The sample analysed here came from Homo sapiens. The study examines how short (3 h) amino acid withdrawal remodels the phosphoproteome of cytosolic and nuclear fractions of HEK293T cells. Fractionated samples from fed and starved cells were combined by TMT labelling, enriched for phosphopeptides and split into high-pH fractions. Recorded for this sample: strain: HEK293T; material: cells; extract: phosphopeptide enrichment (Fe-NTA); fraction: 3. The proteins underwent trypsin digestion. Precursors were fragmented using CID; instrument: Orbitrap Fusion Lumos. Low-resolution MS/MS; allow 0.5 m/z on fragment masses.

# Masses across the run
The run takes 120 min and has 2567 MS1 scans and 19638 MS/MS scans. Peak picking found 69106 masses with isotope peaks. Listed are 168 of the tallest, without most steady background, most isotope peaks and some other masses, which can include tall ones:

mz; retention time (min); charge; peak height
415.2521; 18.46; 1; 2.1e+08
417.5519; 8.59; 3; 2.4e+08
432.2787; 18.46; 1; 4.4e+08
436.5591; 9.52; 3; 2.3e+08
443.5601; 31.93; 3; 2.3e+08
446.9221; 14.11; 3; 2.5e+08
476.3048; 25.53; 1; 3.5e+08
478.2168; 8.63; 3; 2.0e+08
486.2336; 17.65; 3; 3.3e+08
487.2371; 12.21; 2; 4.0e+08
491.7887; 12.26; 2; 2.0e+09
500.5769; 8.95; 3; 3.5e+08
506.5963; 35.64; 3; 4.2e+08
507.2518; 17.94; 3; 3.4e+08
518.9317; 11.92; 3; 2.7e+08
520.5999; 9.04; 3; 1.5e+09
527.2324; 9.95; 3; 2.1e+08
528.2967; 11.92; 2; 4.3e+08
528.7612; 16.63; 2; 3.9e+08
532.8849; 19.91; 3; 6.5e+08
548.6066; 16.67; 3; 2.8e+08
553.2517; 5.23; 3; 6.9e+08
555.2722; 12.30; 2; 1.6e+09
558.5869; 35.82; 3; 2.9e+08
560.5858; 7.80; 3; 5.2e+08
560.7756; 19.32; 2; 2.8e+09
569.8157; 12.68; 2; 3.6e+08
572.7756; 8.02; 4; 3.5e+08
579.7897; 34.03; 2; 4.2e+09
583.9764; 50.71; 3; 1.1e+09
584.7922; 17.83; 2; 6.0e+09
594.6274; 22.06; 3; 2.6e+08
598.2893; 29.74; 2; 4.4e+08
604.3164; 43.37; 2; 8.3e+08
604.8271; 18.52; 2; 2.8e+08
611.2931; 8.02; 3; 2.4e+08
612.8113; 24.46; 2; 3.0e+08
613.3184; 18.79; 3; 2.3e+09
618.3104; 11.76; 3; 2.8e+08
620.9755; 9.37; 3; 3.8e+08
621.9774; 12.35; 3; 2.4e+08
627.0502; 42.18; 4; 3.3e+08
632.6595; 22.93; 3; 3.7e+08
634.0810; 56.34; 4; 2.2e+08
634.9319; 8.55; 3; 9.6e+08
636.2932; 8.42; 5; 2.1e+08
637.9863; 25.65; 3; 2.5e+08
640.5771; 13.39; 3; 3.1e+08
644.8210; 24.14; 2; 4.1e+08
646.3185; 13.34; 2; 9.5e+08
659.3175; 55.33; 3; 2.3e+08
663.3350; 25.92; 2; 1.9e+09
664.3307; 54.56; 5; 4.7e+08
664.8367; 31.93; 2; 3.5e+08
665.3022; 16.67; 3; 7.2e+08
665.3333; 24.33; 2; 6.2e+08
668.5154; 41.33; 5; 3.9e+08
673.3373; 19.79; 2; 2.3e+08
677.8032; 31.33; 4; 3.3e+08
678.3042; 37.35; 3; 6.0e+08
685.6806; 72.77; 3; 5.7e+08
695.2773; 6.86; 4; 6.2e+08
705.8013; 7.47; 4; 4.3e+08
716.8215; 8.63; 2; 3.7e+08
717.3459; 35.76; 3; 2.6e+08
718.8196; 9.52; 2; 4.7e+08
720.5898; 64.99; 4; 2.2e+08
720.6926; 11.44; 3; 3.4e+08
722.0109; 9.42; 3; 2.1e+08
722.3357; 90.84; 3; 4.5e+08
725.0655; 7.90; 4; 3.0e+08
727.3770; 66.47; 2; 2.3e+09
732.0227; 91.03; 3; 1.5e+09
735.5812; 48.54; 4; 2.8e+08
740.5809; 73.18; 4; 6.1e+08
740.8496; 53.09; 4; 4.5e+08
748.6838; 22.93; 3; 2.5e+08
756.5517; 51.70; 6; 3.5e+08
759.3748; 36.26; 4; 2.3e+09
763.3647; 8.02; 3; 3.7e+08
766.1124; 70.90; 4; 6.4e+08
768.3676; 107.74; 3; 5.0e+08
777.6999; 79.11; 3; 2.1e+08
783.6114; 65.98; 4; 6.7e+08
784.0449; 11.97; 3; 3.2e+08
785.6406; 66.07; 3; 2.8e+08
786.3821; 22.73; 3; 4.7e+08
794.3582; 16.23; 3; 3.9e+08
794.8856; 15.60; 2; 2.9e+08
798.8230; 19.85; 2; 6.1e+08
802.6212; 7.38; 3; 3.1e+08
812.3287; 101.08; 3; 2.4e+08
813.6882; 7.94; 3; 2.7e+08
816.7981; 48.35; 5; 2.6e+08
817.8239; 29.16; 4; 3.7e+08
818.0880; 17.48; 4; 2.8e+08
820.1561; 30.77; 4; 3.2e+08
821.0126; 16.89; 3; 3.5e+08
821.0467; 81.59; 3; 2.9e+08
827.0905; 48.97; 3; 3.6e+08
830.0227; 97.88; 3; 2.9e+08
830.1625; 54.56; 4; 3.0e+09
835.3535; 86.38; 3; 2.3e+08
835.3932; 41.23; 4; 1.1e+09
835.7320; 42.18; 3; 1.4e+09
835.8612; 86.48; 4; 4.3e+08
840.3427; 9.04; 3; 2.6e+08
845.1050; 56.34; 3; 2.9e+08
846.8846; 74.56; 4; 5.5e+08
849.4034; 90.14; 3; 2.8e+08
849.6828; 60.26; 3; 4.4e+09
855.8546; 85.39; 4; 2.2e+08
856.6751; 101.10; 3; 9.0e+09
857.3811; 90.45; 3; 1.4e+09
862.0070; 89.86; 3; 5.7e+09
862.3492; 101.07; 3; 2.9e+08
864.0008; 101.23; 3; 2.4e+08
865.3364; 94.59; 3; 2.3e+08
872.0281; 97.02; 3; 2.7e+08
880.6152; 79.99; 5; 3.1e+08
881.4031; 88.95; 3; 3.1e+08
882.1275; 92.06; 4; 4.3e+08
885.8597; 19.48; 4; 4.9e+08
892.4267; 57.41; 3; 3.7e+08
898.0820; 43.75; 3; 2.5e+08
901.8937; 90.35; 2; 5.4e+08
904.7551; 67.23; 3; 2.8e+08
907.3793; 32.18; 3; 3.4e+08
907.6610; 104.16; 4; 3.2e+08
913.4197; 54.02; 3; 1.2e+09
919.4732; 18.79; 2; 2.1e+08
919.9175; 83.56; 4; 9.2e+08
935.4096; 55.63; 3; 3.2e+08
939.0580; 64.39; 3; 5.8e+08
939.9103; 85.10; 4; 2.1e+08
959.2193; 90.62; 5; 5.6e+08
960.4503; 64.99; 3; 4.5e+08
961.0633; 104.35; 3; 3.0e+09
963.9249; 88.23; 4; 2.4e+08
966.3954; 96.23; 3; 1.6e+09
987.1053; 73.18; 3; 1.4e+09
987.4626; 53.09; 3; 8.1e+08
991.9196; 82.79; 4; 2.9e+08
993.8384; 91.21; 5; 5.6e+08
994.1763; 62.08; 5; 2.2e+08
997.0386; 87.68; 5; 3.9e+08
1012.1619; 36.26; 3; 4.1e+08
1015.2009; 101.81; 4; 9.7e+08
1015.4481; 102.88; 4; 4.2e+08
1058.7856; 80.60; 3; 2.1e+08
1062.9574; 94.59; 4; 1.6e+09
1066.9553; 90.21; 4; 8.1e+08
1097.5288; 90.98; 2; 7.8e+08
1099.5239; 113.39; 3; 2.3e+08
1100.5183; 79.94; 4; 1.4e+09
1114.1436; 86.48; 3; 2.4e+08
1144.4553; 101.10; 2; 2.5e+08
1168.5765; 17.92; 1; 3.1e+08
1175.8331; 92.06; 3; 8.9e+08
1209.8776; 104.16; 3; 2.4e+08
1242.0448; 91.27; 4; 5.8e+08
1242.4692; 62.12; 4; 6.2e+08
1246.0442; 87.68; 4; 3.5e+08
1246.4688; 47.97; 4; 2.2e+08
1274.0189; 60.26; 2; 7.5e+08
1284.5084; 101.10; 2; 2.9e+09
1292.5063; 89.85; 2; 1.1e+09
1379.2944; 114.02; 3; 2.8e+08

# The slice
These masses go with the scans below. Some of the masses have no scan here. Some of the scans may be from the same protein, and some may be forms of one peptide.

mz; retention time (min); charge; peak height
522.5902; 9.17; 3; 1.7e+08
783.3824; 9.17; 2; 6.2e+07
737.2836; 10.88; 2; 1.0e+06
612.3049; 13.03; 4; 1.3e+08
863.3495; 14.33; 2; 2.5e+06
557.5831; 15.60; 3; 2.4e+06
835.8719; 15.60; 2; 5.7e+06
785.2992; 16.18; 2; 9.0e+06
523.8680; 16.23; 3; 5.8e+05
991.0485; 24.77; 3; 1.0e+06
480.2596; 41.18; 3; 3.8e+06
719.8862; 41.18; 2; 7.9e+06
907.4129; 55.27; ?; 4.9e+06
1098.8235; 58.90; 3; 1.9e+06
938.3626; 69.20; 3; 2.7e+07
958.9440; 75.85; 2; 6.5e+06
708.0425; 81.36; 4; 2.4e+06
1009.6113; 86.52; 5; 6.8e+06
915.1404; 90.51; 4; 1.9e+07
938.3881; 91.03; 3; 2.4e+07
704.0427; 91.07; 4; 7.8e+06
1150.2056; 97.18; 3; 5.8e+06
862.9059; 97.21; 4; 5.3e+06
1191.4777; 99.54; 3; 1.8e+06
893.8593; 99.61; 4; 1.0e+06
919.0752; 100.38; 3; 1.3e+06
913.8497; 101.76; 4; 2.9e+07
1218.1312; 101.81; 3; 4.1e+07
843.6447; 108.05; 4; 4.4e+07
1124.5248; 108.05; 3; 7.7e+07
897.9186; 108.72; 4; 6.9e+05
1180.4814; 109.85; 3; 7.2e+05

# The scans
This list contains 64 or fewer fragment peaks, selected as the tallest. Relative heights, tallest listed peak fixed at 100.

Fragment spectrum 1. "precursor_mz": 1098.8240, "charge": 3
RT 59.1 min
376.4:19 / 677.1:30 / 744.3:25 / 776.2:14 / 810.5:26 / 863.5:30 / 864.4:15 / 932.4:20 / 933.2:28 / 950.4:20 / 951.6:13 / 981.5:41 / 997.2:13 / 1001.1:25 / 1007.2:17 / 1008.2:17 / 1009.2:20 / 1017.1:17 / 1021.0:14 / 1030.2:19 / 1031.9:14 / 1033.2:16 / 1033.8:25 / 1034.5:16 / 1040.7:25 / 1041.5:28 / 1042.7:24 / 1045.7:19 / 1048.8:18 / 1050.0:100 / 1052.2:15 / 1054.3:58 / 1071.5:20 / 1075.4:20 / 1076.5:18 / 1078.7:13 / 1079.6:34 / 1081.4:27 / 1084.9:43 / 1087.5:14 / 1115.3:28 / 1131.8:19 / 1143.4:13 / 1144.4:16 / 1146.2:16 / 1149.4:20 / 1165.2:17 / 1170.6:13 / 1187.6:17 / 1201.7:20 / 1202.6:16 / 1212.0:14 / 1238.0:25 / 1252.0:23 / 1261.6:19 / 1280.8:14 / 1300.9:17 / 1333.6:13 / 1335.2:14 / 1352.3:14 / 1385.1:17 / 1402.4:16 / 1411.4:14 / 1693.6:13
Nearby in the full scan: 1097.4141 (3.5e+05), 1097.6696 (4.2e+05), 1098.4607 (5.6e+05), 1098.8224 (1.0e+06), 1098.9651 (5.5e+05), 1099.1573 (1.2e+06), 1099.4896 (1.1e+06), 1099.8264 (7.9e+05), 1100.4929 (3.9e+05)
Interpretation: [TMT6plex]-VNFS[Phospho]EEGETEEDDQDSSHSSVTTVK[TMT6plex] (confidence 0.70) or [TMT6plex]-VNFSEEGET[Phospho]EEDDQDSSHSSVTTVK[TMT6plex] (confidence 0.15)
Fragment assignments (top candidate): {"y4": 677.1, "y5": 776.2, "y6": 863.5, "y7": 950.4, "y8": 1087.5, "y10": 1261.6, "y13++": 810.5, "b15++": 1017.1, "b7-H2O": 1054.3, "b10-H3PO4": 1333.6, "y15++ or y7-H2O": 932.4, "b6-H2O or y16++": 997.2, "y6 isotope": 864.4, "y7 isotope": 951.6}

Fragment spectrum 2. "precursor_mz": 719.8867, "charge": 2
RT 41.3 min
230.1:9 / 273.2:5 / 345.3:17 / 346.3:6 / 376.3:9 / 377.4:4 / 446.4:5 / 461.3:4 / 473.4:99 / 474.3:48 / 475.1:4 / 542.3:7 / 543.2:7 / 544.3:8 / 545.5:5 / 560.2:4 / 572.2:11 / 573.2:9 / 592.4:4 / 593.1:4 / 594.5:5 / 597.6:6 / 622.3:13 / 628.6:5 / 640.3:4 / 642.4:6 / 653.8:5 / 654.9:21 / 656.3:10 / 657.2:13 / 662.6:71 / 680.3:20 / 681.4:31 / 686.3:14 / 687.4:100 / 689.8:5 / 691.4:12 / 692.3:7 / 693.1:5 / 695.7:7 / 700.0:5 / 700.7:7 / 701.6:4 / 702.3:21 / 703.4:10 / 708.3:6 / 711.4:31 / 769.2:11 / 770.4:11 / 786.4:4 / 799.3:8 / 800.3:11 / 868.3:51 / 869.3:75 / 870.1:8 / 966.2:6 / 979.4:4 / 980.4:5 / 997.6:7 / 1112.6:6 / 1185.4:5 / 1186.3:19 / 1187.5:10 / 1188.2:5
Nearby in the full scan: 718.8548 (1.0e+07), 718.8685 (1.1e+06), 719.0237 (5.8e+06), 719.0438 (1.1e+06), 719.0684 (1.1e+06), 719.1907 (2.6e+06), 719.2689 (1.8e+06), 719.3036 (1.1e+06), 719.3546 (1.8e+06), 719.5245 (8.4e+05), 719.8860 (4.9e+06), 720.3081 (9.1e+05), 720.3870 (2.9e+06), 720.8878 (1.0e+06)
Interpretation: [TMT6plex]-DQVNLS[Phospho]PK[TMT6plex] (confidence 0.99)
Fragment assignments: {"y1": 376.3, "y2": 473.4, "y3": 640.3, "b1": 345.3, "b3": 572.2, "b4": 686.3, "b5": 799.3, "y3-H3PO4": 542.3, "y3-H2O": 622.3, "a3": 544.3, "b6-H3PO4 or y6-H3PO4": 868.3, "parent-H2O++": 711.4}

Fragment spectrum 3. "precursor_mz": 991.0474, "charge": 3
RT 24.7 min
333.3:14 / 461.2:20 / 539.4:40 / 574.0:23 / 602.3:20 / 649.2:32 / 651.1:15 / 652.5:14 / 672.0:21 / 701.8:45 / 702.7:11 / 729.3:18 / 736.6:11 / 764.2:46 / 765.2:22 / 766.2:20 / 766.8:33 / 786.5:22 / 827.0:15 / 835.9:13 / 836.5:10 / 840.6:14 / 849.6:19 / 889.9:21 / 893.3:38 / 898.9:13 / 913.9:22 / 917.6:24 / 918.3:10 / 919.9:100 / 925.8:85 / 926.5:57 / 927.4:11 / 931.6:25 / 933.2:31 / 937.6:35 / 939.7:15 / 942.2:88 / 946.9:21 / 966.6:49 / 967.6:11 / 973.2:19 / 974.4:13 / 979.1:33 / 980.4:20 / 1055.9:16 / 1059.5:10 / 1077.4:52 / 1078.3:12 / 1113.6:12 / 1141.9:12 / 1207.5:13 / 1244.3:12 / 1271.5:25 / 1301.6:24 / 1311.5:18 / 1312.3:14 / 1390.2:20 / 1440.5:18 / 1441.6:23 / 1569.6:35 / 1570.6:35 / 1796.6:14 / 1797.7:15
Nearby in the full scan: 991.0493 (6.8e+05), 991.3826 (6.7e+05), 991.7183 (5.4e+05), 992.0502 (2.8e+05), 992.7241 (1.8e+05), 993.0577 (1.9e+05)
Interpretation: [TMT6plex]-LQEEGGGS[Phospho]DEEETGS[Phospho]PSEDGMQSAR (confidence 0.98)
Fragment assignments: {"y3": 333.3, "y4": 461.2, "y6": 649.2, "y7": 764.2, "y8": 893.3, "y9": 980.4, "y10": 1077.4, "y10++": 539.4, "y11": 1244.3, "y12": 1301.6, "y12++": 651.1, "y13++": 701.8, "y14++": 766.8, "b4": 729.3, "b5": 786.5, "b10": 1311.5, "b11": 1440.5, "b12": 1569.6, "b13++": 835.9, "y10-H2O": 1059.5, "y12-H3PO4++": 602.3, "b12-H3PO4++": 736.6, "b13-H2O++": 827.0, "b15-H3PO4": 1796.6, "b15-H3PO4++": 898.9, "b20-H3PO4++": 1141.9, "b22-H3PO4++": 1271.5, "b24-H2O++": 1390.2, "y19-H2O++ or b18-H3PO4++": 1055.9, "y7 isotope": 765.2, "y10 isotope": 1078.3, "b10 isotope": 1312.3, "b12 isotope": 1570.6, "b15-H3PO4 isotope": 1797.7}

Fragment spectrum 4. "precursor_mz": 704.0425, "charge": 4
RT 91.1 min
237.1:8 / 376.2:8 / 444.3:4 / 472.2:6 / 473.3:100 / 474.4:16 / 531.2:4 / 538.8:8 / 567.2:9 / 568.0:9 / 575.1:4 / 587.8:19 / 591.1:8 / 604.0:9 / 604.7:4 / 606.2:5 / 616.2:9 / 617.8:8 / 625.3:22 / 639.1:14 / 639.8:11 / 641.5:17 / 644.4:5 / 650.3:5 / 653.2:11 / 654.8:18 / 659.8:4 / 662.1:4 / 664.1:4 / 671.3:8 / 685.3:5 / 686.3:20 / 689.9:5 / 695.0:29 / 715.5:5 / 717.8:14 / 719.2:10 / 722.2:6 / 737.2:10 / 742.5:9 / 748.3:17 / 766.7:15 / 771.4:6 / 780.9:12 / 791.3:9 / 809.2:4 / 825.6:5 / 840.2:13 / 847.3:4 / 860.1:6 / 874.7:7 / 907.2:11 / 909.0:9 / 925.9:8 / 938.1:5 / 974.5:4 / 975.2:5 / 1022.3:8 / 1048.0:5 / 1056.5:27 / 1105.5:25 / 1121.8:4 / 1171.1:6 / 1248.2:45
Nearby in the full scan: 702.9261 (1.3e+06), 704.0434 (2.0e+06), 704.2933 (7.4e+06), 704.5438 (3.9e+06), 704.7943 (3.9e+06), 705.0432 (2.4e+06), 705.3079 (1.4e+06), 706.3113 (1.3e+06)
Interpretation: [TMT6plex]-S[Phospho]VAS[Phospho]NQS[Phospho]EMEFSSLQDMPK[TMT6plex] (confidence 0.85) or something unlisted (confidence 0.15)
Fragment assignments: {"y1": 376.2, "y2": 473.3, "y4": 719.2, "y5": 847.3, "y8++": 568.0, "y9++": 641.5, "y11++": 771.4, "b3": 567.2, "b10++": 766.7, "b11++": 840.2, "b15++": 1048.0, "b16++": 1105.5, "b9-H3PO4++": 653.2, "b10-H3PO4++": 717.8, "b11-H3PO4++": 791.3, "b16-H3PO4++": 1056.5, "y2 isotope": 474.4}

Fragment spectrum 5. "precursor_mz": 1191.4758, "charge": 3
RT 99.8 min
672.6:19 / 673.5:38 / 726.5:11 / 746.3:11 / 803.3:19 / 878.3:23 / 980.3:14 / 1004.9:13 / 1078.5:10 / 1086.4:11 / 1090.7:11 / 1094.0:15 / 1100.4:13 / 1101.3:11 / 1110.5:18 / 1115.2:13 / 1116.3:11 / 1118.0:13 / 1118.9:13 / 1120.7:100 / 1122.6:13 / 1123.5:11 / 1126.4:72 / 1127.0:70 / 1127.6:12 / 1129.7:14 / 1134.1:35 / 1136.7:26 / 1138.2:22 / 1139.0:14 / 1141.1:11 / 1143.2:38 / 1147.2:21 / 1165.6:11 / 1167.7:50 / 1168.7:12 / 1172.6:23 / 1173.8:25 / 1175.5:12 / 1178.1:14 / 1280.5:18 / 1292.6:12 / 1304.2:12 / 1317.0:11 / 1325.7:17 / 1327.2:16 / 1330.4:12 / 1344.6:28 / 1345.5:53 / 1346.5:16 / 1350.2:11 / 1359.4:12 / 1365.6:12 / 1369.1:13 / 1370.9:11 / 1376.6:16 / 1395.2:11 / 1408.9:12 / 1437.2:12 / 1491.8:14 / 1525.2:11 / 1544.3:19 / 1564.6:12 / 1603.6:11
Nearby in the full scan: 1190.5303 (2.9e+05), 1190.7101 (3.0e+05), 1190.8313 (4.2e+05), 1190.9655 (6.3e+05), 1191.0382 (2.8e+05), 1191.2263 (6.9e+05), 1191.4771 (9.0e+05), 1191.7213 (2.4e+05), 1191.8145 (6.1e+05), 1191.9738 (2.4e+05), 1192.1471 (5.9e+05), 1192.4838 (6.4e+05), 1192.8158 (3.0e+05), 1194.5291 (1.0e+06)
Interpretation: [TMT6plex]-GNIETS[Phospho]SEDEDDT[Phospho]ADLFPEESGFEHAWR (confidence 0.25) or [TMT6plex]-GNIET[Phospho]SSEDEDDT[Phospho]ADLFPEESGFEHAWR (confidence 0.20) or [TMT6plex]-GNIETSS[Phospho]EDEDDT[Phospho]ADLFPEESGFEHAWR (confidence 0.15) or [TMT6plex]-GNIET[Phospho]SS[Phospho]EDEDDTADLFPEESGFEHAWR (confidence 0.10) or something unlisted (confidence 0.30)
Fragment assignments (top candidate): {"y11": 1344.6, "y12": 1491.8, "b17++": 1115.2, "b20++": 1292.6, "b8-NH3": 1110.5, "b14-H3PO4++": 878.3, "b21-H2O++": 1327.2}

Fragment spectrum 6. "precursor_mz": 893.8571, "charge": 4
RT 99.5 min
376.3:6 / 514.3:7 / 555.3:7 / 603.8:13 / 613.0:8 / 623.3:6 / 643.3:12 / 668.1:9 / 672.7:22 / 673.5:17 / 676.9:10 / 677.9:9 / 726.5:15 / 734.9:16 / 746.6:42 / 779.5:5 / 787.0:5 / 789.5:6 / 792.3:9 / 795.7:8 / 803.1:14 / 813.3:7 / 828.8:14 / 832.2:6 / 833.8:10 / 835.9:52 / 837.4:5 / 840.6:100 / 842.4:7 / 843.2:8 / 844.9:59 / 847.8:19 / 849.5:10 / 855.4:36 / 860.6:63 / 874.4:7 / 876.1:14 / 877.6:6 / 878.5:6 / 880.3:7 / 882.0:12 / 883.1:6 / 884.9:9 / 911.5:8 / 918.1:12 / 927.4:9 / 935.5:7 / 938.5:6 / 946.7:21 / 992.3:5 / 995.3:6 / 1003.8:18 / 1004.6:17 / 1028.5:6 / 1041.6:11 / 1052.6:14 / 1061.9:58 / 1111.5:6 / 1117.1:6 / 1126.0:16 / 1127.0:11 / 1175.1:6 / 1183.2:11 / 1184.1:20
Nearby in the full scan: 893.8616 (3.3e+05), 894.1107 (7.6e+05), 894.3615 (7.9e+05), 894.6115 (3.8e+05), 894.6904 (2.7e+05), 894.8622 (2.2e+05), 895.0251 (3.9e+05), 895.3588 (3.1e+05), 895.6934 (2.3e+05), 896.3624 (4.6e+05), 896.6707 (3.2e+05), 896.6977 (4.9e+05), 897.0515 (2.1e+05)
Interpretation: [TMT6plex]-GNIET[Phospho]SS[Phospho]EDEDDTADLFPEESGFEHAWR (confidence 0.50) or [TMT6plex]-GNIETS[Phospho]S[Phospho]EDEDDTADLFPEESGFEHAWR (confidence 0.30) or [TMT6plex]-GNIET[Phospho]S[Phospho]SEDEDDTADLFPEESGFEHAWR (confidence 0.20)
Fragment assignments (top candidate): {"y12++": 746.6, "y13++": 803.1, "y14++": 860.6, "y16++": 946.7, "y17++": 1003.8, "y18++": 1061.9, "y19++": 1126.0, "b3": 514.3, "b4": 643.3, "b6": 911.5, "b14++": 927.4, "b16++": 1041.6, "y19-H2O++": 1117.1, "b6-H3PO4": 813.3, "b5-H3PO4 or b10++": 726.5}

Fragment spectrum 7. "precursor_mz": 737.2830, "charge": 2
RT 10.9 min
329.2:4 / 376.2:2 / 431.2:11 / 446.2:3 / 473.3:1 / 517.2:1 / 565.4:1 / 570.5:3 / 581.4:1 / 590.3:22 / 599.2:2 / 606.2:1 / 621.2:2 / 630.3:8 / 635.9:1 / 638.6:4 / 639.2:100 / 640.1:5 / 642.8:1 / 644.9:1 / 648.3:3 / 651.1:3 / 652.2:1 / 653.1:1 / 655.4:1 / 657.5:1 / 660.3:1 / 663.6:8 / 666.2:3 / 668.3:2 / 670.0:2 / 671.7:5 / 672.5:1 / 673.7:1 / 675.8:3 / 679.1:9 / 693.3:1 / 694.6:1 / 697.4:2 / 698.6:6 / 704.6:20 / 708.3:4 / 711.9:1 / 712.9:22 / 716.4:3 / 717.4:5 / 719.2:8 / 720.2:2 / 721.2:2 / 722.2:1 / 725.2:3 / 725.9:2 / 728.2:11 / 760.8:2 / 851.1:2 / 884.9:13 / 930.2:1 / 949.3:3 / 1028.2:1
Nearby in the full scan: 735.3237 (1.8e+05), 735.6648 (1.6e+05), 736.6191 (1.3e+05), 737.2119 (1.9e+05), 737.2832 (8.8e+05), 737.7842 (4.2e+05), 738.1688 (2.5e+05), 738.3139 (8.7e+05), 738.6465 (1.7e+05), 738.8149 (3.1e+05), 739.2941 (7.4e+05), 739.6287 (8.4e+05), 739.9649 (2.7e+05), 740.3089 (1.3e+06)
Interpretation: [TMT6plex]-TDALT[Phospho]S[Phospho]S[Phospho]PGR (confidence 0.45) or something unlisted (confidence 0.55)
Fragment assignments: {"y3": 329.2, "b2": 446.2, "b4": 630.3, "parent-H2O++": 728.2}

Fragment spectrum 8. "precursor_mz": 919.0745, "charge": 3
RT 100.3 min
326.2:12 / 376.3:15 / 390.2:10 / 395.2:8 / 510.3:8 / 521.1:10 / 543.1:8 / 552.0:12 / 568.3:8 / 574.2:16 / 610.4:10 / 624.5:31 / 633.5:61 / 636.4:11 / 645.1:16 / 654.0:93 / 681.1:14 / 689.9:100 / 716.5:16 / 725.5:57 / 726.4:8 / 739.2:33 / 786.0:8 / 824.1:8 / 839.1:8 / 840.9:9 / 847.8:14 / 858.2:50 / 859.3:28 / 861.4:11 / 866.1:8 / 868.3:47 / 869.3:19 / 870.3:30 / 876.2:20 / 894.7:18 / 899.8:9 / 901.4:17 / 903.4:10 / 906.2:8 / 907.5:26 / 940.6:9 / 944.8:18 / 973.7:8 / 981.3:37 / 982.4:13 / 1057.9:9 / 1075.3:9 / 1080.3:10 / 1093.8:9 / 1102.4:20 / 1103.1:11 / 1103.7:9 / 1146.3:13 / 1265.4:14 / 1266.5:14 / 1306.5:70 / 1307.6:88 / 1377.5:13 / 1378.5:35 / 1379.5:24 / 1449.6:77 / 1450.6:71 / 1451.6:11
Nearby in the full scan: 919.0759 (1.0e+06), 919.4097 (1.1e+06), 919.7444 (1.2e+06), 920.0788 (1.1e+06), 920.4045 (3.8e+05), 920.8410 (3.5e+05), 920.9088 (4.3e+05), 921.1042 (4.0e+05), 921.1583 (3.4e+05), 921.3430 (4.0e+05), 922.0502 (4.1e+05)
Interpretation: [TMT6plex]-T[Phospho]FC[Carbamidomethyl]GTPEYLAPEVLEDNDYGR (confidence 0.65) or [TMT6plex]-TFC[Carbamidomethyl]GT[Phospho]PEYLAPEVLEDNDYGR (confidence 0.35)
Fragment assignments (top candidate): {"y3": 395.2, "y4": 510.3, "y6": 739.2, "y7": 868.3, "y8": 981.3, "y9": 1080.3, "y11": 1306.5, "y11++": 654.0, "y12": 1377.5, "y16++": 940.6, "b5": 876.2, "b7": 1102.4, "b8": 1265.4, "b9": 1378.5, "b10": 1449.6, "b10++": 725.5, "b14++": 944.8, "b5-H2O": 858.2, "b13-H3PO4++": 839.1, "b5-H2O isotope": 859.3, "y7 isotope": 869.3, "y8 isotope": 982.4, "b8 isotope": 1266.5, "b9 isotope": 1379.5, "b10 isotope": 1450.6}

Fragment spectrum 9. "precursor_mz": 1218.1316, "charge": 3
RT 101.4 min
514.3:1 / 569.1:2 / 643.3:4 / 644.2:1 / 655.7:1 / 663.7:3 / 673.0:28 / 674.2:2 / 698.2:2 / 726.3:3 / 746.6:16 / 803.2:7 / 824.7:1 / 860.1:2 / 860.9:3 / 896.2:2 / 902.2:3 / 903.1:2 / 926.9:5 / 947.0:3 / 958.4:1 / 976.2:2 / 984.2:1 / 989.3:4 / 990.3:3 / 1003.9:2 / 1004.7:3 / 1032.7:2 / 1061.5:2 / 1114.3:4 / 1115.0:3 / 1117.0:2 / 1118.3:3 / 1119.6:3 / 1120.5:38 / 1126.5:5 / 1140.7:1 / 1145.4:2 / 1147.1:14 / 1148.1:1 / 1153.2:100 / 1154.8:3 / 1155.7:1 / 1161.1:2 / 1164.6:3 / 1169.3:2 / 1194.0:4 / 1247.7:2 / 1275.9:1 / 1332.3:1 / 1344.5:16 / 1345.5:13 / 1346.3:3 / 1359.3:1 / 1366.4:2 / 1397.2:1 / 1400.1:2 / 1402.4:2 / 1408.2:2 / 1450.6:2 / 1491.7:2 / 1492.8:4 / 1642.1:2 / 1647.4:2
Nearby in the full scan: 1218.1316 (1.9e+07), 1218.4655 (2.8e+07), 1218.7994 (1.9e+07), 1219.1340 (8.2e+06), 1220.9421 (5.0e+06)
Interpretation: [TMT6plex]-GNIET[Phospho]S[Phospho]S[Phospho]EDEDDTADLFPEESGFEHAWR (confidence 0.95)
Fragment assignments: {"y4": 569.1, "y7": 902.2, "y8": 989.3, "y9": 1118.3, "y11": 1344.5, "y11++": 673.0, "y12++": 746.6, "y18++": 1061.5, "b4": 643.3, "b5-H3PO4": 726.3, "b4 isotope": 644.2, "y7 isotope": 903.1, "y11 isotope": 1345.5}

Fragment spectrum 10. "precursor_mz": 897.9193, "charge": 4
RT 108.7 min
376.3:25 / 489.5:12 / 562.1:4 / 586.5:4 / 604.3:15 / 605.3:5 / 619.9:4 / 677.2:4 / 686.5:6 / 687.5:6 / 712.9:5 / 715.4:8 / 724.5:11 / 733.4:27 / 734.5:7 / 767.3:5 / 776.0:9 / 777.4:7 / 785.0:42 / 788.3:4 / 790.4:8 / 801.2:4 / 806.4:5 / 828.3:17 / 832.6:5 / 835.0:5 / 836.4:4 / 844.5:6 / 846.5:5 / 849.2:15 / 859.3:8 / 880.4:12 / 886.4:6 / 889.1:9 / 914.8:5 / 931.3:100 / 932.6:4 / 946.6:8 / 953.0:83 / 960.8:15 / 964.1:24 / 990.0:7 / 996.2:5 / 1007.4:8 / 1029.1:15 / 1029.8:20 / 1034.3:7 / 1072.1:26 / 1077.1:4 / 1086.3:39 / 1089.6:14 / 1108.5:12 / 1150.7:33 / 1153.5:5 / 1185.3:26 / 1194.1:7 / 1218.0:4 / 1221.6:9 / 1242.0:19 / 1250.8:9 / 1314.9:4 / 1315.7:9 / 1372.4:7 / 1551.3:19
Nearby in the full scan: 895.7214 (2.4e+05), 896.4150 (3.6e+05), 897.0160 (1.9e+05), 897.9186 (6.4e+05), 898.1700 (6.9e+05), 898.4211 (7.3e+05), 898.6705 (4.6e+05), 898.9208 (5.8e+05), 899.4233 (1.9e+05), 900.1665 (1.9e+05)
Interpretation: [TMT6plex]-QVERAT[Phospho]EDGEEDEEMIESIENLEDLK[TMT6plex] (confidence 0.98)
Fragment assignments: {"y1": 376.3, "y2": 489.5, "y3": 604.3, "y4": 733.4, "y5": 846.5, "y7": 1089.6, "b8++": 619.9, "b10++": 712.9, "b11++": 777.4, "b12++": 835.0, "b14++": 964.1, "b15++": 1029.8, "b16++": 1086.3, "b17++": 1150.7, "b18++": 1194.1, "b19++": 1250.8, "b21++": 1372.4, "y4-H2O": 715.4, "b4-H2O": 724.5, "b8-NH3": 1221.6, "b14-H3PO4++": 914.8, "b16-H2O++": 1077.1, "b18-H2O++": 1185.3, "y6 or y14++": 960.8, "b19-H2O++ or b19-NH3++": 1242.0, "y3 isotope": 605.3, "y4 isotope": 734.5}

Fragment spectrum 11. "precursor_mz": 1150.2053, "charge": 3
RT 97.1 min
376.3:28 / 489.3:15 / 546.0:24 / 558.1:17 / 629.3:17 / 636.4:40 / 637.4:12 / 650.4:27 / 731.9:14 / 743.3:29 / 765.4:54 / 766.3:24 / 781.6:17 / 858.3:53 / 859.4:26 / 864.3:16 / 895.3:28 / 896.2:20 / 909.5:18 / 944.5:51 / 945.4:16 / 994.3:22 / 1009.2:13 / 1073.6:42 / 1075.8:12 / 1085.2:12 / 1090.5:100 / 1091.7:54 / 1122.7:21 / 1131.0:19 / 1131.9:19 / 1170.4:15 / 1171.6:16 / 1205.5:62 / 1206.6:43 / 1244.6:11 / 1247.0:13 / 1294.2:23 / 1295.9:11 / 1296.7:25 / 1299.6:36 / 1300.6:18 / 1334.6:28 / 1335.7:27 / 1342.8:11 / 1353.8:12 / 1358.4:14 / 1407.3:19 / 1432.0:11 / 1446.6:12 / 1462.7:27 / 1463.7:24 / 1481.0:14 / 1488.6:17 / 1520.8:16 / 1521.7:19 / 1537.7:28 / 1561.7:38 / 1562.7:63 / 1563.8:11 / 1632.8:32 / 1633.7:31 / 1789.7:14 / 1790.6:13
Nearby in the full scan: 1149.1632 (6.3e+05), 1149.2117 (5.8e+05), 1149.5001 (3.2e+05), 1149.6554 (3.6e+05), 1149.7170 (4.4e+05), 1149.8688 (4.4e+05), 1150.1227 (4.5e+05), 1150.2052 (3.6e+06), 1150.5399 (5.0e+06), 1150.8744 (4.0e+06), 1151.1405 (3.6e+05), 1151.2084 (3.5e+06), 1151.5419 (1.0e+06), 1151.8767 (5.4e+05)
Interpretation: [TMT6plex]-NLTANDPSQEYVAS[Phospho]EGEEDPEVEFLK[TMT6plex] (confidence 0.99)
Fragment assignments: {"y1": 376.3, "y2": 489.3, "y3": 636.4, "y4": 765.4, "y5": 864.3, "y7": 1090.5, "y7++": 546.0, "y8": 1205.5, "y9": 1334.6, "y11": 1520.8, "y15++": 994.3, "y16++": 1075.8, "y20++": 1295.9, "y21++": 1353.8, "b3": 558.1, "b4": 629.3, "b5": 743.3, "b6": 858.3, "b9": 1170.4, "b10": 1299.6, "b10++": 650.4, "b11": 1462.7, "b12": 1561.7, "b13": 1632.8, "b18++": 1122.7, "b22++": 1342.8, "b23++": 1407.3, "b24++": 1481.0, "y14-H3PO4": 1789.7, "b17-H3PO4++": 1009.2, "b18-H3PO4++": 1073.6, "b23-H3PO4++": 1358.4, "b24-H3PO4++": 1432.0, "y14++ or b16-H3PO4++": 944.5, "b19-H3PO4++ or y17-H2O++": 1131.0, "y10-NH3 or y23++": 1446.6, "y3 isotope": 637.4, "y4 isotope": 766.3, "b6 isotope": 859.4, "y7 isotope": 1091.7, "y8 isotope": 1206.6, "b10 isotope": 1300.6, "y9 isotope": 1335.7, "b13 isotope": 1633.7, "y14-H3PO4 isotope": 1790.6}

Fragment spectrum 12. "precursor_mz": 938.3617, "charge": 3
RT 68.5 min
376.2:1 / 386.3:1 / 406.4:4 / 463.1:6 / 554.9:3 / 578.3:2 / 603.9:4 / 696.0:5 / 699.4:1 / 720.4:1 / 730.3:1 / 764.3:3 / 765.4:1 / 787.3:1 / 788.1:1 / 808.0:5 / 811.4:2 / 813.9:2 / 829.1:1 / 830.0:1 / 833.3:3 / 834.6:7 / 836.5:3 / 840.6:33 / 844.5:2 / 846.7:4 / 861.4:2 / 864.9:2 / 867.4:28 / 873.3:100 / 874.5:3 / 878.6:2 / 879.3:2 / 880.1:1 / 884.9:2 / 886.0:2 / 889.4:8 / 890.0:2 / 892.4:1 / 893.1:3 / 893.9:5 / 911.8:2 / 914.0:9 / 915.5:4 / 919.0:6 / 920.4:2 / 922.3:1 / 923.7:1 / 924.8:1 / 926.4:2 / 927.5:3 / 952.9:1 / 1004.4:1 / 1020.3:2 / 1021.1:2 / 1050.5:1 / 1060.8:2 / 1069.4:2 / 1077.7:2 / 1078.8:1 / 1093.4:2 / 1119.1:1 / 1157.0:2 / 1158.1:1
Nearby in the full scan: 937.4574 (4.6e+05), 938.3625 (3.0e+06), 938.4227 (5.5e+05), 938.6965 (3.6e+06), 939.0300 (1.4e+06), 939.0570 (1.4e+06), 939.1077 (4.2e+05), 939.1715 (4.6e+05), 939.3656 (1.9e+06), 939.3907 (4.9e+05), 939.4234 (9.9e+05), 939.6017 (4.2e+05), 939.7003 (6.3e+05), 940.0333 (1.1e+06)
Interpretation: [TMT6plex]-RFYDLS[Phospho]DS[Phospho]DS[Phospho]NLS[Phospho]GEDSK[TMT6plex] (confidence 0.80) or [TMT6plex]-RFY[Phospho]DLSDS[Phospho]DS[Phospho]NLS[Phospho]GEDSK[TMT6plex] (confidence 0.05)
Fragment assignments (top candidate): {"y2": 463.1, "y3": 578.3, "y5": 764.3, "b7++": 603.9, "y6-H3PO4": 833.3, "b7-H3PO4++": 554.9, "b9-H3PO4++": 696.0, "b11-H3PO4++": 836.5, "b12-H3PO4++": 893.1, "b15-H3PO4++": 1069.4, "y5 isotope": 765.4}

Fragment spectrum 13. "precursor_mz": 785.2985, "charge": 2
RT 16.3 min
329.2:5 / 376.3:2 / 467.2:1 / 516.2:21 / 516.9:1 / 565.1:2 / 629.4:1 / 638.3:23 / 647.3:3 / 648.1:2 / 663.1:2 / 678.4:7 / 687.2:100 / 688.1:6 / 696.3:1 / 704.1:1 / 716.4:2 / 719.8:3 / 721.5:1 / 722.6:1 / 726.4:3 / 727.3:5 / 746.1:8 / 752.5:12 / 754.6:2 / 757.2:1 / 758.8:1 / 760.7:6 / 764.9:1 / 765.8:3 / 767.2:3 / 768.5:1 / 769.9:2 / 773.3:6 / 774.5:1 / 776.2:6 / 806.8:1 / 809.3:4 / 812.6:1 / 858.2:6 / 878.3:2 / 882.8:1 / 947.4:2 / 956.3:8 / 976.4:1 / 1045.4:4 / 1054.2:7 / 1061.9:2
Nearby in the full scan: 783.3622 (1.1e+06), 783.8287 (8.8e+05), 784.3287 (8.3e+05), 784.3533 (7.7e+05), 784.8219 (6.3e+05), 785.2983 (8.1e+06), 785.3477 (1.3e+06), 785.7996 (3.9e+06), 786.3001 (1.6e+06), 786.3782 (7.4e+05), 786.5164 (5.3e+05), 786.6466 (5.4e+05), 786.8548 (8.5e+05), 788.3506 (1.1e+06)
Interpretation: [TMT6plex]-GNDPLT[Phospho]S[Phospho]S[Phospho]PGR (confidence 0.99)
Fragment assignments: {"y3": 329.2, "y5": 663.1, "y8": 1054.2, "b3": 516.2, "b5": 726.4, "y5-H3PO4": 565.1, "y6-H3PO4": 746.1, "y8-H3PO4": 956.3, "b6-H3PO4": 809.3, "b7-H3PO4": 976.4, "parent-H2O++": 776.2}

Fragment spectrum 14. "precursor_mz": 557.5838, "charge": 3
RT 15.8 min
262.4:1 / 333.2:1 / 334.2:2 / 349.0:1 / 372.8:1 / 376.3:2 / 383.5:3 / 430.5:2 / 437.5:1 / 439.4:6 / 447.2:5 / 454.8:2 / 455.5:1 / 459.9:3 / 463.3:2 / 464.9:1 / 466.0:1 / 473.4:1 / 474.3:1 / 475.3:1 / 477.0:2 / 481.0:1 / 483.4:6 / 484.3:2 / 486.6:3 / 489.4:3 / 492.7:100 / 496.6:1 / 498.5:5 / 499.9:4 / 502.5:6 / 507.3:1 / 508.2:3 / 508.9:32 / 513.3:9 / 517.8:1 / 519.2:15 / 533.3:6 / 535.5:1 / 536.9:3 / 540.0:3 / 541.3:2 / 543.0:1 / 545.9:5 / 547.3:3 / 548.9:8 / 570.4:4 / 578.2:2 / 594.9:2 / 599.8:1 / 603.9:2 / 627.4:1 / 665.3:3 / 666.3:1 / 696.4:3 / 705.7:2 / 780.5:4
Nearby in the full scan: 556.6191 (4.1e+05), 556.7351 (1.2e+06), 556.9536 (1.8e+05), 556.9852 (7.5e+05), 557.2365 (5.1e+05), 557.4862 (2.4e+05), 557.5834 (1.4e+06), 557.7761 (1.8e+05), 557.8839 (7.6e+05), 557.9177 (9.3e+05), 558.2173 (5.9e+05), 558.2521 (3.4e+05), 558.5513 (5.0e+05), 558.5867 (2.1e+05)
Interpretation: [TMT6plex]-GPVSGS[Phospho]PDSMNASR (confidence 0.98)
Fragment assignments: {"y4": 447.2, "y5": 578.2, "y6": 665.3, "y7": 780.5, "y8++": 439.4, "b3": 483.4, "b4": 570.4, "b9++": 547.3, "y10-H3PO4++": 502.5, "y11-H3PO4++": 545.9, "b8-H3PO4++": 454.8, "b9-H3PO4++": 498.5, "b3 isotope": 484.3, "y6 isotope": 666.3}

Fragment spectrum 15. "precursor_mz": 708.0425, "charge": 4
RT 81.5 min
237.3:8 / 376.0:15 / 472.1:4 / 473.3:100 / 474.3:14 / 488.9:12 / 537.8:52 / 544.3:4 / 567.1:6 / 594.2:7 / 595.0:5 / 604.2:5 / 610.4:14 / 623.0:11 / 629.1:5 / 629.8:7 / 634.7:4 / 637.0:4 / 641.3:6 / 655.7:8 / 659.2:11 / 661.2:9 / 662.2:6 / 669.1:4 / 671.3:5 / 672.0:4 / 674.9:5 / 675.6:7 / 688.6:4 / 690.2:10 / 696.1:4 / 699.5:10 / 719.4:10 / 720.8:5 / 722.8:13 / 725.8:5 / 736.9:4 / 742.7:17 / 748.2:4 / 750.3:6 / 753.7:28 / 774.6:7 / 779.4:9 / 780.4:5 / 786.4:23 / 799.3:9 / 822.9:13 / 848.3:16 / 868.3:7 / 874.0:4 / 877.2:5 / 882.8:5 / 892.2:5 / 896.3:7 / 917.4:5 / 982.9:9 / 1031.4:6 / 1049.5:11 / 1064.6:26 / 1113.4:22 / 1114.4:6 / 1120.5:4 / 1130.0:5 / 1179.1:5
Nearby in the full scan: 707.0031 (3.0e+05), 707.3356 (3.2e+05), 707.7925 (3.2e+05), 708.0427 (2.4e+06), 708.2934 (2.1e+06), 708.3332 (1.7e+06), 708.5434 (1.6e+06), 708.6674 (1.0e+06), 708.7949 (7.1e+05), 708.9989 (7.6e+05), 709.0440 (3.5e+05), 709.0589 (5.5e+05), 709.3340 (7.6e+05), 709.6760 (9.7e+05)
Against scan 4, this peptide measures about 16.00 Da heavier. The peaks in common include scan 4's b3, y2, y4 and y9++. Moved by the same mass, divided by the ion's charge: that scan's b16++ to 1113.4, y11++ to 779.4.
Interpretation: [TMT6plex]-S[Phospho]VAS[Phospho]NQS[Phospho]EM[Oxidation]EFSSLQDMPK[TMT6plex] (confidence 0.80) or something unlisted (confidence 0.20)
Fragment assignments: {"y2": 473.3, "y2++": 237.3, "y3": 604.2, "y4": 719.4, "y9++": 641.3, "y11++": 779.4, "b3": 567.1, "b6++": 488.9, "b16++": 1113.4, "b5-H3PO4": 750.3, "b9-H3PO4++": 661.2, "b10-H3PO4++": 725.8, "b11-H3PO4++": 799.3, "b16-H3PO4++": 1064.6, "b17-H3PO4++": 1130.0, "y1 or b5-H3PO4++": 376.0, "b5 or b11++": 848.3, "y2 isotope": 474.3}

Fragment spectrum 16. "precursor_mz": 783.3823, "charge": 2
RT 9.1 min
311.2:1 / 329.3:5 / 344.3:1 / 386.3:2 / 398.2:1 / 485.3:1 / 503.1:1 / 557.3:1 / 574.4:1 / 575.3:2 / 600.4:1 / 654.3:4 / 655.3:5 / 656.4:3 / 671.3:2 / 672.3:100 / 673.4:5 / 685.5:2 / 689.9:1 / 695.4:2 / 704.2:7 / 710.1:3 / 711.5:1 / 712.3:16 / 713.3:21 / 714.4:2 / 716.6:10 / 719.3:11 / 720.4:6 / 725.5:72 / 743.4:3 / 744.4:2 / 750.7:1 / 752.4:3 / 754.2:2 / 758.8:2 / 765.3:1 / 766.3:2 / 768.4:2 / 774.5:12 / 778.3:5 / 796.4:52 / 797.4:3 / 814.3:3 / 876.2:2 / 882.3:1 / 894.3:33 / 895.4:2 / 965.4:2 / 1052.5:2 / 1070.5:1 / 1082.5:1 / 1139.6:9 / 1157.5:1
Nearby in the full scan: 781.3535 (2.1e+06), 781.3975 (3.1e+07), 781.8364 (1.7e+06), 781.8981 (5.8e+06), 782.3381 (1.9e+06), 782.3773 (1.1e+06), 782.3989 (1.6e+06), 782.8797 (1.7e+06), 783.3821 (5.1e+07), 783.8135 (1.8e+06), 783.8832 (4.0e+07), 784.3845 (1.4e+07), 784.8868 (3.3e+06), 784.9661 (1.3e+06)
Interpretation: [TMT6plex]-RGNDPLTSS[Phospho]PGR (confidence 0.98)
Fragment assignments: {"y3": 329.3, "y8": 894.3, "b4": 672.3, "y4-H3PO4": 398.2, "y5-H3PO4": 485.3, "y8-H3PO4": 796.4, "y8-H2O": 876.2, "y11-H3PO4": 1082.5, "b4-H2O": 654.3, "b4-NH3": 655.3, "b5-NH3": 752.4, "b9-H3PO4": 1139.6, "parent-H2O++": 774.5, "b4 isotope": 673.4, "y8 isotope": 895.4}

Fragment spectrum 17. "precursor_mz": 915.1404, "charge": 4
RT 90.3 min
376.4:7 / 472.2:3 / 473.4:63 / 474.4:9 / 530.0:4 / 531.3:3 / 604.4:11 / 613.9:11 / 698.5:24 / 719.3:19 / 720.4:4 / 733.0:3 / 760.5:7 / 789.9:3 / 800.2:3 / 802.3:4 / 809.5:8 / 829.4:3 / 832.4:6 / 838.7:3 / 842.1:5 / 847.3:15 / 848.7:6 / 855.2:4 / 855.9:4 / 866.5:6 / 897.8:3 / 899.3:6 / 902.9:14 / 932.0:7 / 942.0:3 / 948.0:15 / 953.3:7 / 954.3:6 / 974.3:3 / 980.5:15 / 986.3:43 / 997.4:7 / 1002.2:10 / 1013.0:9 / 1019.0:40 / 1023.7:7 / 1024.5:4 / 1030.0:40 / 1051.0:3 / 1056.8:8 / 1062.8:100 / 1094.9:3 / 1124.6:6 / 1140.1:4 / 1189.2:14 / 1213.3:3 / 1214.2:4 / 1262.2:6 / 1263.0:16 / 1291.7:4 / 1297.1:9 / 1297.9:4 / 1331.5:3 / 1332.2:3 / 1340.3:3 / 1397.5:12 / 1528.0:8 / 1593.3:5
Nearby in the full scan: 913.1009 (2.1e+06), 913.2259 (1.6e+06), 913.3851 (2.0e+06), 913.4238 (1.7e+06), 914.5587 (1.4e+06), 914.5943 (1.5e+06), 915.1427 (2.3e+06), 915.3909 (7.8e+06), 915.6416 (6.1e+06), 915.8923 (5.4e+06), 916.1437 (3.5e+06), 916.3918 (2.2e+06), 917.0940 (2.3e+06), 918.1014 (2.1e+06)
Against scan 4, this peptide measures about 844.39 Da heavier. Shared peaks include that scan's y1, y2, y4 and y5. Moved by the same mass, divided by the ion's charge: scan 4's b10++ to 1189.2 (b17++ here).
Interpretation: [TMT6plex]-LEDS[Phospho]EVRSVAS[Phospho]NQS[Phospho]EM[Oxidation]EFSSLQDMPK[TMT6plex] (confidence 0.55) or [TMT6plex]-LEDSEVRS[Phospho]VAS[Phospho]NQS[Phospho]EM[Oxidation]EFSSLQDMPK[TMT6plex] (confidence 0.35)
Fragment assignments (top candidate): {"y1": 376.4, "y2": 473.4, "y3": 604.4, "y4": 719.3, "y5": 847.3, "y24+++": 1062.8, "b2": 472.2, "b10++": 698.5, "b13++": 902.9, "b14++": 986.3, "b15++": 1051.0, "b16++": 1124.6, "b17++": 1189.2, "y5-H2O": 829.4, "b11-H3PO4++": 733.0, "b12-H3PO4++": 789.9, "b15-H3PO4++": 1002.2, "b17-H3PO4++": 1140.1, "b18-H3PO4++": 1213.3, "b19-H2O++": 1297.1, "b21-NH3++ or b21-H2O++": 1397.5, "y2 isotope": 474.4, "y4 isotope": 720.4}

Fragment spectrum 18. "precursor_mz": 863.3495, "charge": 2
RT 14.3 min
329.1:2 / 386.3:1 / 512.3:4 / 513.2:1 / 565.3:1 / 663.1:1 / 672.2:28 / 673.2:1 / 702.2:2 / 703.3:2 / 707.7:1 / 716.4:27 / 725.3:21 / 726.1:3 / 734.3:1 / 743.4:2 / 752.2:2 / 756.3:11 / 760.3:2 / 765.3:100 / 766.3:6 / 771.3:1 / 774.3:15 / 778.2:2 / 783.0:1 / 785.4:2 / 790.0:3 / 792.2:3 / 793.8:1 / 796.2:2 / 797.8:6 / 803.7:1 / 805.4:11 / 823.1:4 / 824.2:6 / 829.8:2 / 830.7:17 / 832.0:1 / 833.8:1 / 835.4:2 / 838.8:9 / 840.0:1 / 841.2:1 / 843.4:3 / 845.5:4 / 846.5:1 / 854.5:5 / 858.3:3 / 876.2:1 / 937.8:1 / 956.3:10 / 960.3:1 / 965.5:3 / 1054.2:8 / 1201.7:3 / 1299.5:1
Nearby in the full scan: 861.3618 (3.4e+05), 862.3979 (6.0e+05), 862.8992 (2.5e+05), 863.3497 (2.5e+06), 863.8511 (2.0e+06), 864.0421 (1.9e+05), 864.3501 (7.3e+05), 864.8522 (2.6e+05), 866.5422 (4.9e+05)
Compared with scan 16, this peptide measures about 159.93 Da heavier. Recurring here: that scan's b4 and y3. Moved by the same mass: that scan's y8 to 1054.2.
Interpretation: [TMT6plex]-RGNDPLT[Phospho]S[Phospho]S[Phospho]PGR (confidence 0.50) or something unlisted (confidence 0.50)
Fragment assignments: {"y3": 329.1, "y8": 1054.2, "b4": 672.2, "y5-H3PO4": 565.3, "y8-H3PO4": 956.3, "b5-NH3": 752.2, "b7-H3PO4": 965.5, "b9-H3PO4": 1299.5, "b4 isotope": 673.2}

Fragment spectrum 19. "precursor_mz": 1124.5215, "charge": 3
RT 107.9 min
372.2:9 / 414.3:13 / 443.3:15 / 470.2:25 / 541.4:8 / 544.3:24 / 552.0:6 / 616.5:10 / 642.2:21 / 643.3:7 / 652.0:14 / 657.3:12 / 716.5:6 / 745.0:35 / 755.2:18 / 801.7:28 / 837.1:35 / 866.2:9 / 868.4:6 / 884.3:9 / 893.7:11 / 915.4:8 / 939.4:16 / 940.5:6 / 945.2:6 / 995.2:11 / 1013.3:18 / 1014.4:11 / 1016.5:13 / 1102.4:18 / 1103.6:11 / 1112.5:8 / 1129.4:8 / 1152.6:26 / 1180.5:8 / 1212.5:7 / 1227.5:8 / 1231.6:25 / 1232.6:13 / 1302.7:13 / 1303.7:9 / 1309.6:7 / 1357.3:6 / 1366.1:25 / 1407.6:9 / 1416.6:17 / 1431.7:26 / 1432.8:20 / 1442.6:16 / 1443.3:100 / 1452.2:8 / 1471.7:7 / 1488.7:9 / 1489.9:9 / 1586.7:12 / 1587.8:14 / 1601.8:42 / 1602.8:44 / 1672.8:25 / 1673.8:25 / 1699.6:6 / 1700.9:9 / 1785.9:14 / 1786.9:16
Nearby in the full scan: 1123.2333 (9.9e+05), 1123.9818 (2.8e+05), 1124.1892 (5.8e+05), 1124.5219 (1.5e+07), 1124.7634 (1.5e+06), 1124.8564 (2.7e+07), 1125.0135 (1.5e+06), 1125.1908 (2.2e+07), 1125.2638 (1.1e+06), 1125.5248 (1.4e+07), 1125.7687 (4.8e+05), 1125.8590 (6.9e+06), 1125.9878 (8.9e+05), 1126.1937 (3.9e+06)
Interpretation: [TMT6plex]-AIPELDAYEAEGLALDDEDVEELTAS[Phospho]QR (confidence 0.95)
Fragment assignments: {"y3": 470.2, "y5": 642.2, "y6": 755.2, "y7": 884.3, "y8": 1013.3, "y9": 1112.5, "y10": 1227.5, "y13": 1586.7, "y14": 1699.6, "b2": 414.3, "b6": 868.4, "b7": 939.4, "b8": 1102.4, "b8++": 552.0, "b9": 1231.6, "b9++": 616.5, "b10": 1302.7, "b10++": 652.0, "b11": 1431.7, "b11++": 716.5, "b12": 1488.7, "b13": 1601.8, "b14": 1672.8, "b14++": 837.1, "b15": 1785.9, "b20++": 1180.5, "b23++": 1366.1, "b24++": 1416.6, "b25++": 1452.2, "y3-H3PO4": 372.2, "y4-H3PO4": 443.3, "y5-H3PO4": 544.3, "y6-H3PO4": 657.3, "y8-H3PO4": 915.4, "y10-H3PO4": 1129.4, "b25-H2O++": 1442.6, "y13-H3PO4++ or b12++": 745.0, "y14-H3PO4++ or b13++": 801.7, "b15++ or y16-H3PO4++": 893.7, "y5 isotope": 643.3, "b7 isotope": 940.5, "y8 isotope": 1014.4, "b8 isotope": 1103.6, "b9 isotope": 1232.6, "b10 isotope": 1303.7, "b11 isotope": 1432.8, "b12 isotope": 1489.9, "y13 isotope": 1587.8, "b13 isotope": 1602.8, "b14 isotope": 1673.8, "b15 isotope": 1786.9}

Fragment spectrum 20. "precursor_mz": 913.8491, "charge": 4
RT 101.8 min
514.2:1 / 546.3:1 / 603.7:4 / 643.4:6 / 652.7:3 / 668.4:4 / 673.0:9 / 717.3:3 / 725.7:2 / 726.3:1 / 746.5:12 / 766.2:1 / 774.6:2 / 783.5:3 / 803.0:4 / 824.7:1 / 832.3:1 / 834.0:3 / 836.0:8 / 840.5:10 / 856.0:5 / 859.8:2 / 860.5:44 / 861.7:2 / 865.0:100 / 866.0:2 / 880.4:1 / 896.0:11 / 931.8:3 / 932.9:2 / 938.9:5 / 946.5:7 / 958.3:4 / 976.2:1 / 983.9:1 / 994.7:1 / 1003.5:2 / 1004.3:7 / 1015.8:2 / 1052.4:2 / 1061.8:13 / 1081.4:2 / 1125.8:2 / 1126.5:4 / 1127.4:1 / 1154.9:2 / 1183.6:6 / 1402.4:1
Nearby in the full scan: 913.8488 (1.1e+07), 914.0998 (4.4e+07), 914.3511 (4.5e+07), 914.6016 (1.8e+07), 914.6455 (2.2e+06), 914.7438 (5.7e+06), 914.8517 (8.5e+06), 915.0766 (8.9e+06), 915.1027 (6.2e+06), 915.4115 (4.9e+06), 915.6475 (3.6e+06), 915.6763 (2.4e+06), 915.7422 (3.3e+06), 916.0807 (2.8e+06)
The same neutral mass as scan 9, in a different charge state and at about the same time. The peaks in common include scan 9's b4, y11++, y12++ and y18++.
Interpretation: [TMT6plex]-GNIET[Phospho]S[Phospho]S[Phospho]EDEDDTADLFPEESGFEHAWR (confidence 0.98)
Fragment assignments: {"y11++": 673.0, "y12++": 746.5, "y13++": 803.0, "y14++": 860.5, "y15++": 896.0, "y16++": 946.5, "y18++": 1061.8, "y20++": 1183.6, "b4": 643.4, "b16++": 1081.4, "b15-H2O++": 1015.8}

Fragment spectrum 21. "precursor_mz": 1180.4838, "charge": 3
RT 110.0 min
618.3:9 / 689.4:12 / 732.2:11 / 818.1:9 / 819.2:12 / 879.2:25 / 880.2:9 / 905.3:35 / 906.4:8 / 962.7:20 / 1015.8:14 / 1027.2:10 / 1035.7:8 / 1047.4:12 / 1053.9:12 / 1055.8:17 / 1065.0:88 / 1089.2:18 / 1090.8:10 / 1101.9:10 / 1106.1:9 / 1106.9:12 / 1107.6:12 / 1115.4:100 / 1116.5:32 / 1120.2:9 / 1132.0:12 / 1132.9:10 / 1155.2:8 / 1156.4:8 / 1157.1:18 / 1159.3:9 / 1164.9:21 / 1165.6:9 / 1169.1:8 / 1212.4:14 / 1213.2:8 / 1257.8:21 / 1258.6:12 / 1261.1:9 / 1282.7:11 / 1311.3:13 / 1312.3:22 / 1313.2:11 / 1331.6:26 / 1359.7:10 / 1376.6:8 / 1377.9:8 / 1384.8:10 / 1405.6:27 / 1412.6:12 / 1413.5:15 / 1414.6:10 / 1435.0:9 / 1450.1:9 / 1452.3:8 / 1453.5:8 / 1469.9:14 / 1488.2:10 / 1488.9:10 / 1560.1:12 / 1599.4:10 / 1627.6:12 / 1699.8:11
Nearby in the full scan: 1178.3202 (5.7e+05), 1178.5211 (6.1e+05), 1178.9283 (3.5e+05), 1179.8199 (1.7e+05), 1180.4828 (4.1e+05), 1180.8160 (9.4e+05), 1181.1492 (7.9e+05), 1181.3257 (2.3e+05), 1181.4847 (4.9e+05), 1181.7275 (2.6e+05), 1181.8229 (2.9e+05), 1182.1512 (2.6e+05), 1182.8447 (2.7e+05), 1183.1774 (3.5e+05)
Interpretation: [Acetyl]-MNGEEEFFDAVTGFDSDNSS[Phospho]GEFSEANQK[TMT6plex] (confidence 0.50) or [Acetyl]-MNGEEEFFDAVTGFDSDNS[Phospho]SGEFSEANQK[TMT6plex] (confidence 0.15) or [Acetyl]-MNGEEEFFDAVTGFDSDNSSGEFS[Phospho]EANQK[TMT6plex] (confidence 0.10) or [Acetyl]-MNGEEEFFDAVTGFDS[Phospho]DNSSGEFSEANQK[TMT6plex] (confidence 0.10)
Fragment assignments (top candidate): {"y3": 618.3, "y4": 689.4, "y10": 1405.6, "y15++": 962.7, "y18++": 1115.4, "y19++": 1164.9, "y21++": 1257.8, "b6": 732.2, "b7": 879.2, "b10": 1212.4, "b11": 1311.3, "y6 or y14++": 905.3, "b12 or b26-H3PO4++": 1412.6, "b7 isotope": 880.2, "b10 isotope": 1213.2}

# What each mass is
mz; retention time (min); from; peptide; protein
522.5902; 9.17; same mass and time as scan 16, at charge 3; [TMT6plex]-RGNDPLTSS[Phospho]PGR; MCM2
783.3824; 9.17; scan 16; [TMT6plex]-RGNDPLTSS[Phospho]PGR; MCM2
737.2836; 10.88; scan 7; [TMT6plex]-TDALT[Phospho]S[Phospho]S[Phospho]PGR (only a guess); MCM2, if the peptide is right
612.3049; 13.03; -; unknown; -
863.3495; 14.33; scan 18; [TMT6plex]-RGNDPLT[Phospho]S[Phospho]S[Phospho]PGR (uncertain); MCM2, if the peptide is right
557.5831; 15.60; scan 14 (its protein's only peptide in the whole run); [TMT6plex]-GPVSGS[Phospho]PDSMNASR; IKBKB (rests on one peptide)
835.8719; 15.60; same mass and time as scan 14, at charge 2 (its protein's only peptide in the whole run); [TMT6plex]-GPVSGS[Phospho]PDSMNASR; IKBKB (rests on one peptide)
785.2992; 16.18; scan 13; [TMT6plex]-GNDPLT[Phospho]S[Phospho]S[Phospho]PGR; MCM2
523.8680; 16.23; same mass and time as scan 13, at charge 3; [TMT6plex]-GNDPLT[Phospho]S[Phospho]S[Phospho]PGR; MCM2
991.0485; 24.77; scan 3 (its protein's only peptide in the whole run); [TMT6plex]-LQEEGGGS[Phospho]DEEETGS[Phospho]PSEDGMQSAR; PWP1 (rests on one peptide)
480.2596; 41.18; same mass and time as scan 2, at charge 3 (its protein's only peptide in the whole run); [TMT6plex]-DQVNLS[Phospho]PK[TMT6plex]; SGO1 (rests on one peptide)
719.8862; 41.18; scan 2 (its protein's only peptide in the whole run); [TMT6plex]-DQVNLS[Phospho]PK[TMT6plex]; SGO1 (rests on one peptide)
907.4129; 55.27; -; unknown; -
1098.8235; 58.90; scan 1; [TMT6plex]-VNFS[Phospho]EEGETEEDDQDSSHSSVTTVK[TMT6plex] (site uncertain); TOR1AIP1
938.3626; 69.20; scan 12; [TMT6plex]-RFYDLS[Phospho]DS[Phospho]DS[Phospho]NLS[Phospho]GEDSK[TMT6plex] (site uncertain); ESF1
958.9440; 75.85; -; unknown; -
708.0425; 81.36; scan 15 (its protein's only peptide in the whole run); [TMT6plex]-S[Phospho]VAS[Phospho]NQS[Phospho]EM[Oxidation]EFSSLQDMPK[TMT6plex] (uncertain); CCAR2, if the peptide is right (rests on one peptide)
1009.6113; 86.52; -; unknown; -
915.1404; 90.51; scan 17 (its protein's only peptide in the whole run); [TMT6plex]-LEDS[Phospho]EVRSVAS[Phospho]NQS[Phospho]EM[Oxidation]EFSSLQDMPK[TMT6plex] (site uncertain); CCAR2 (rests on one peptide)
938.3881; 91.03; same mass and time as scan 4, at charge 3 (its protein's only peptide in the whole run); [TMT6plex]-S[Phospho]VAS[Phospho]NQS[Phospho]EMEFSSLQDMPK[TMT6plex]; CCAR2 (rests on one peptide)
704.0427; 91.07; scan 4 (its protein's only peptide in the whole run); [TMT6plex]-S[Phospho]VAS[Phospho]NQS[Phospho]EMEFSSLQDMPK[TMT6plex]; CCAR2 (rests on one peptide)
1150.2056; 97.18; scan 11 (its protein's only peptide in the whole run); [TMT6plex]-NLTANDPSQEYVAS[Phospho]EGEEDPEVEFLK[TMT6plex]; CIR1 (rests on one peptide)
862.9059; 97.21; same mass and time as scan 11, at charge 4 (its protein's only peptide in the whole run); [TMT6plex]-NLTANDPSQEYVAS[Phospho]EGEEDPEVEFLK[TMT6plex]; CIR1 (rests on one peptide)
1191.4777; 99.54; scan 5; [TMT6plex]-GNIETS[Phospho]SEDEDDT[Phospho]ADLFPEESGFEHAWR (only a guess); ESF1, if the peptide is right
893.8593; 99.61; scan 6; [TMT6plex]-GNIET[Phospho]SS[Phospho]EDEDDTADLFPEESGFEHAWR (site uncertain); ESF1
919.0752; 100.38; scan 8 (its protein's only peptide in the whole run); [TMT6plex]-T[Phospho]FC[Carbamidomethyl]GTPEYLAPEVLEDNDYGR (site uncertain); AKT2 (or a close relative) (rests on one peptide)
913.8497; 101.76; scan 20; [TMT6plex]-GNIET[Phospho]S[Phospho]S[Phospho]EDEDDTADLFPEESGFEHAWR; ESF1
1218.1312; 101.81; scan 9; [TMT6plex]-GNIET[Phospho]S[Phospho]S[Phospho]EDEDDTADLFPEESGFEHAWR; ESF1
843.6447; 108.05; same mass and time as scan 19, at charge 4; [TMT6plex]-AIPELDAYEAEGLALDDEDVEELTAS[Phospho]QR; MCM2
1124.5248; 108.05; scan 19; [TMT6plex]-AIPELDAYEAEGLALDDEDVEELTAS[Phospho]QR; MCM2
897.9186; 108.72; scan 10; [TMT6plex]-QVERAT[Phospho]EDGEEDEEMIESIENLEDLK[TMT6plex]; MCM2
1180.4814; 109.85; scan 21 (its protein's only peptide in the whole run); [Acetyl]-MNGEEEFFDAVTGFDSDNSS[Phospho]GEFSEANQK[TMT6plex] (site uncertain); OSBPL2 (rests on one peptide)

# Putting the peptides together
- Scans 4 and 17: 2 peptides of Cell cycle and apoptosis regulator protein 2 (CCAR2, Q8N163). These scans cover residues 668-693 of its 923 residues. Scan 15 may belong here too.
- Scans 6, 9, 12 and 20: 2 peptides of ESF1 homolog (ESF1, Q9H501). These scans cover residues 70-87 and 307-334 of its 851 residues. Scan 5 may belong here too.
- Scans 10, 13, 16 and 19: 4 peptides of DNA replication licensing factor MCM2 (MCM2, P49736). These scans cover residues 19-30, 83-110 and 153-178 of its 904 residues. Scans 7 and 18 may belong here too.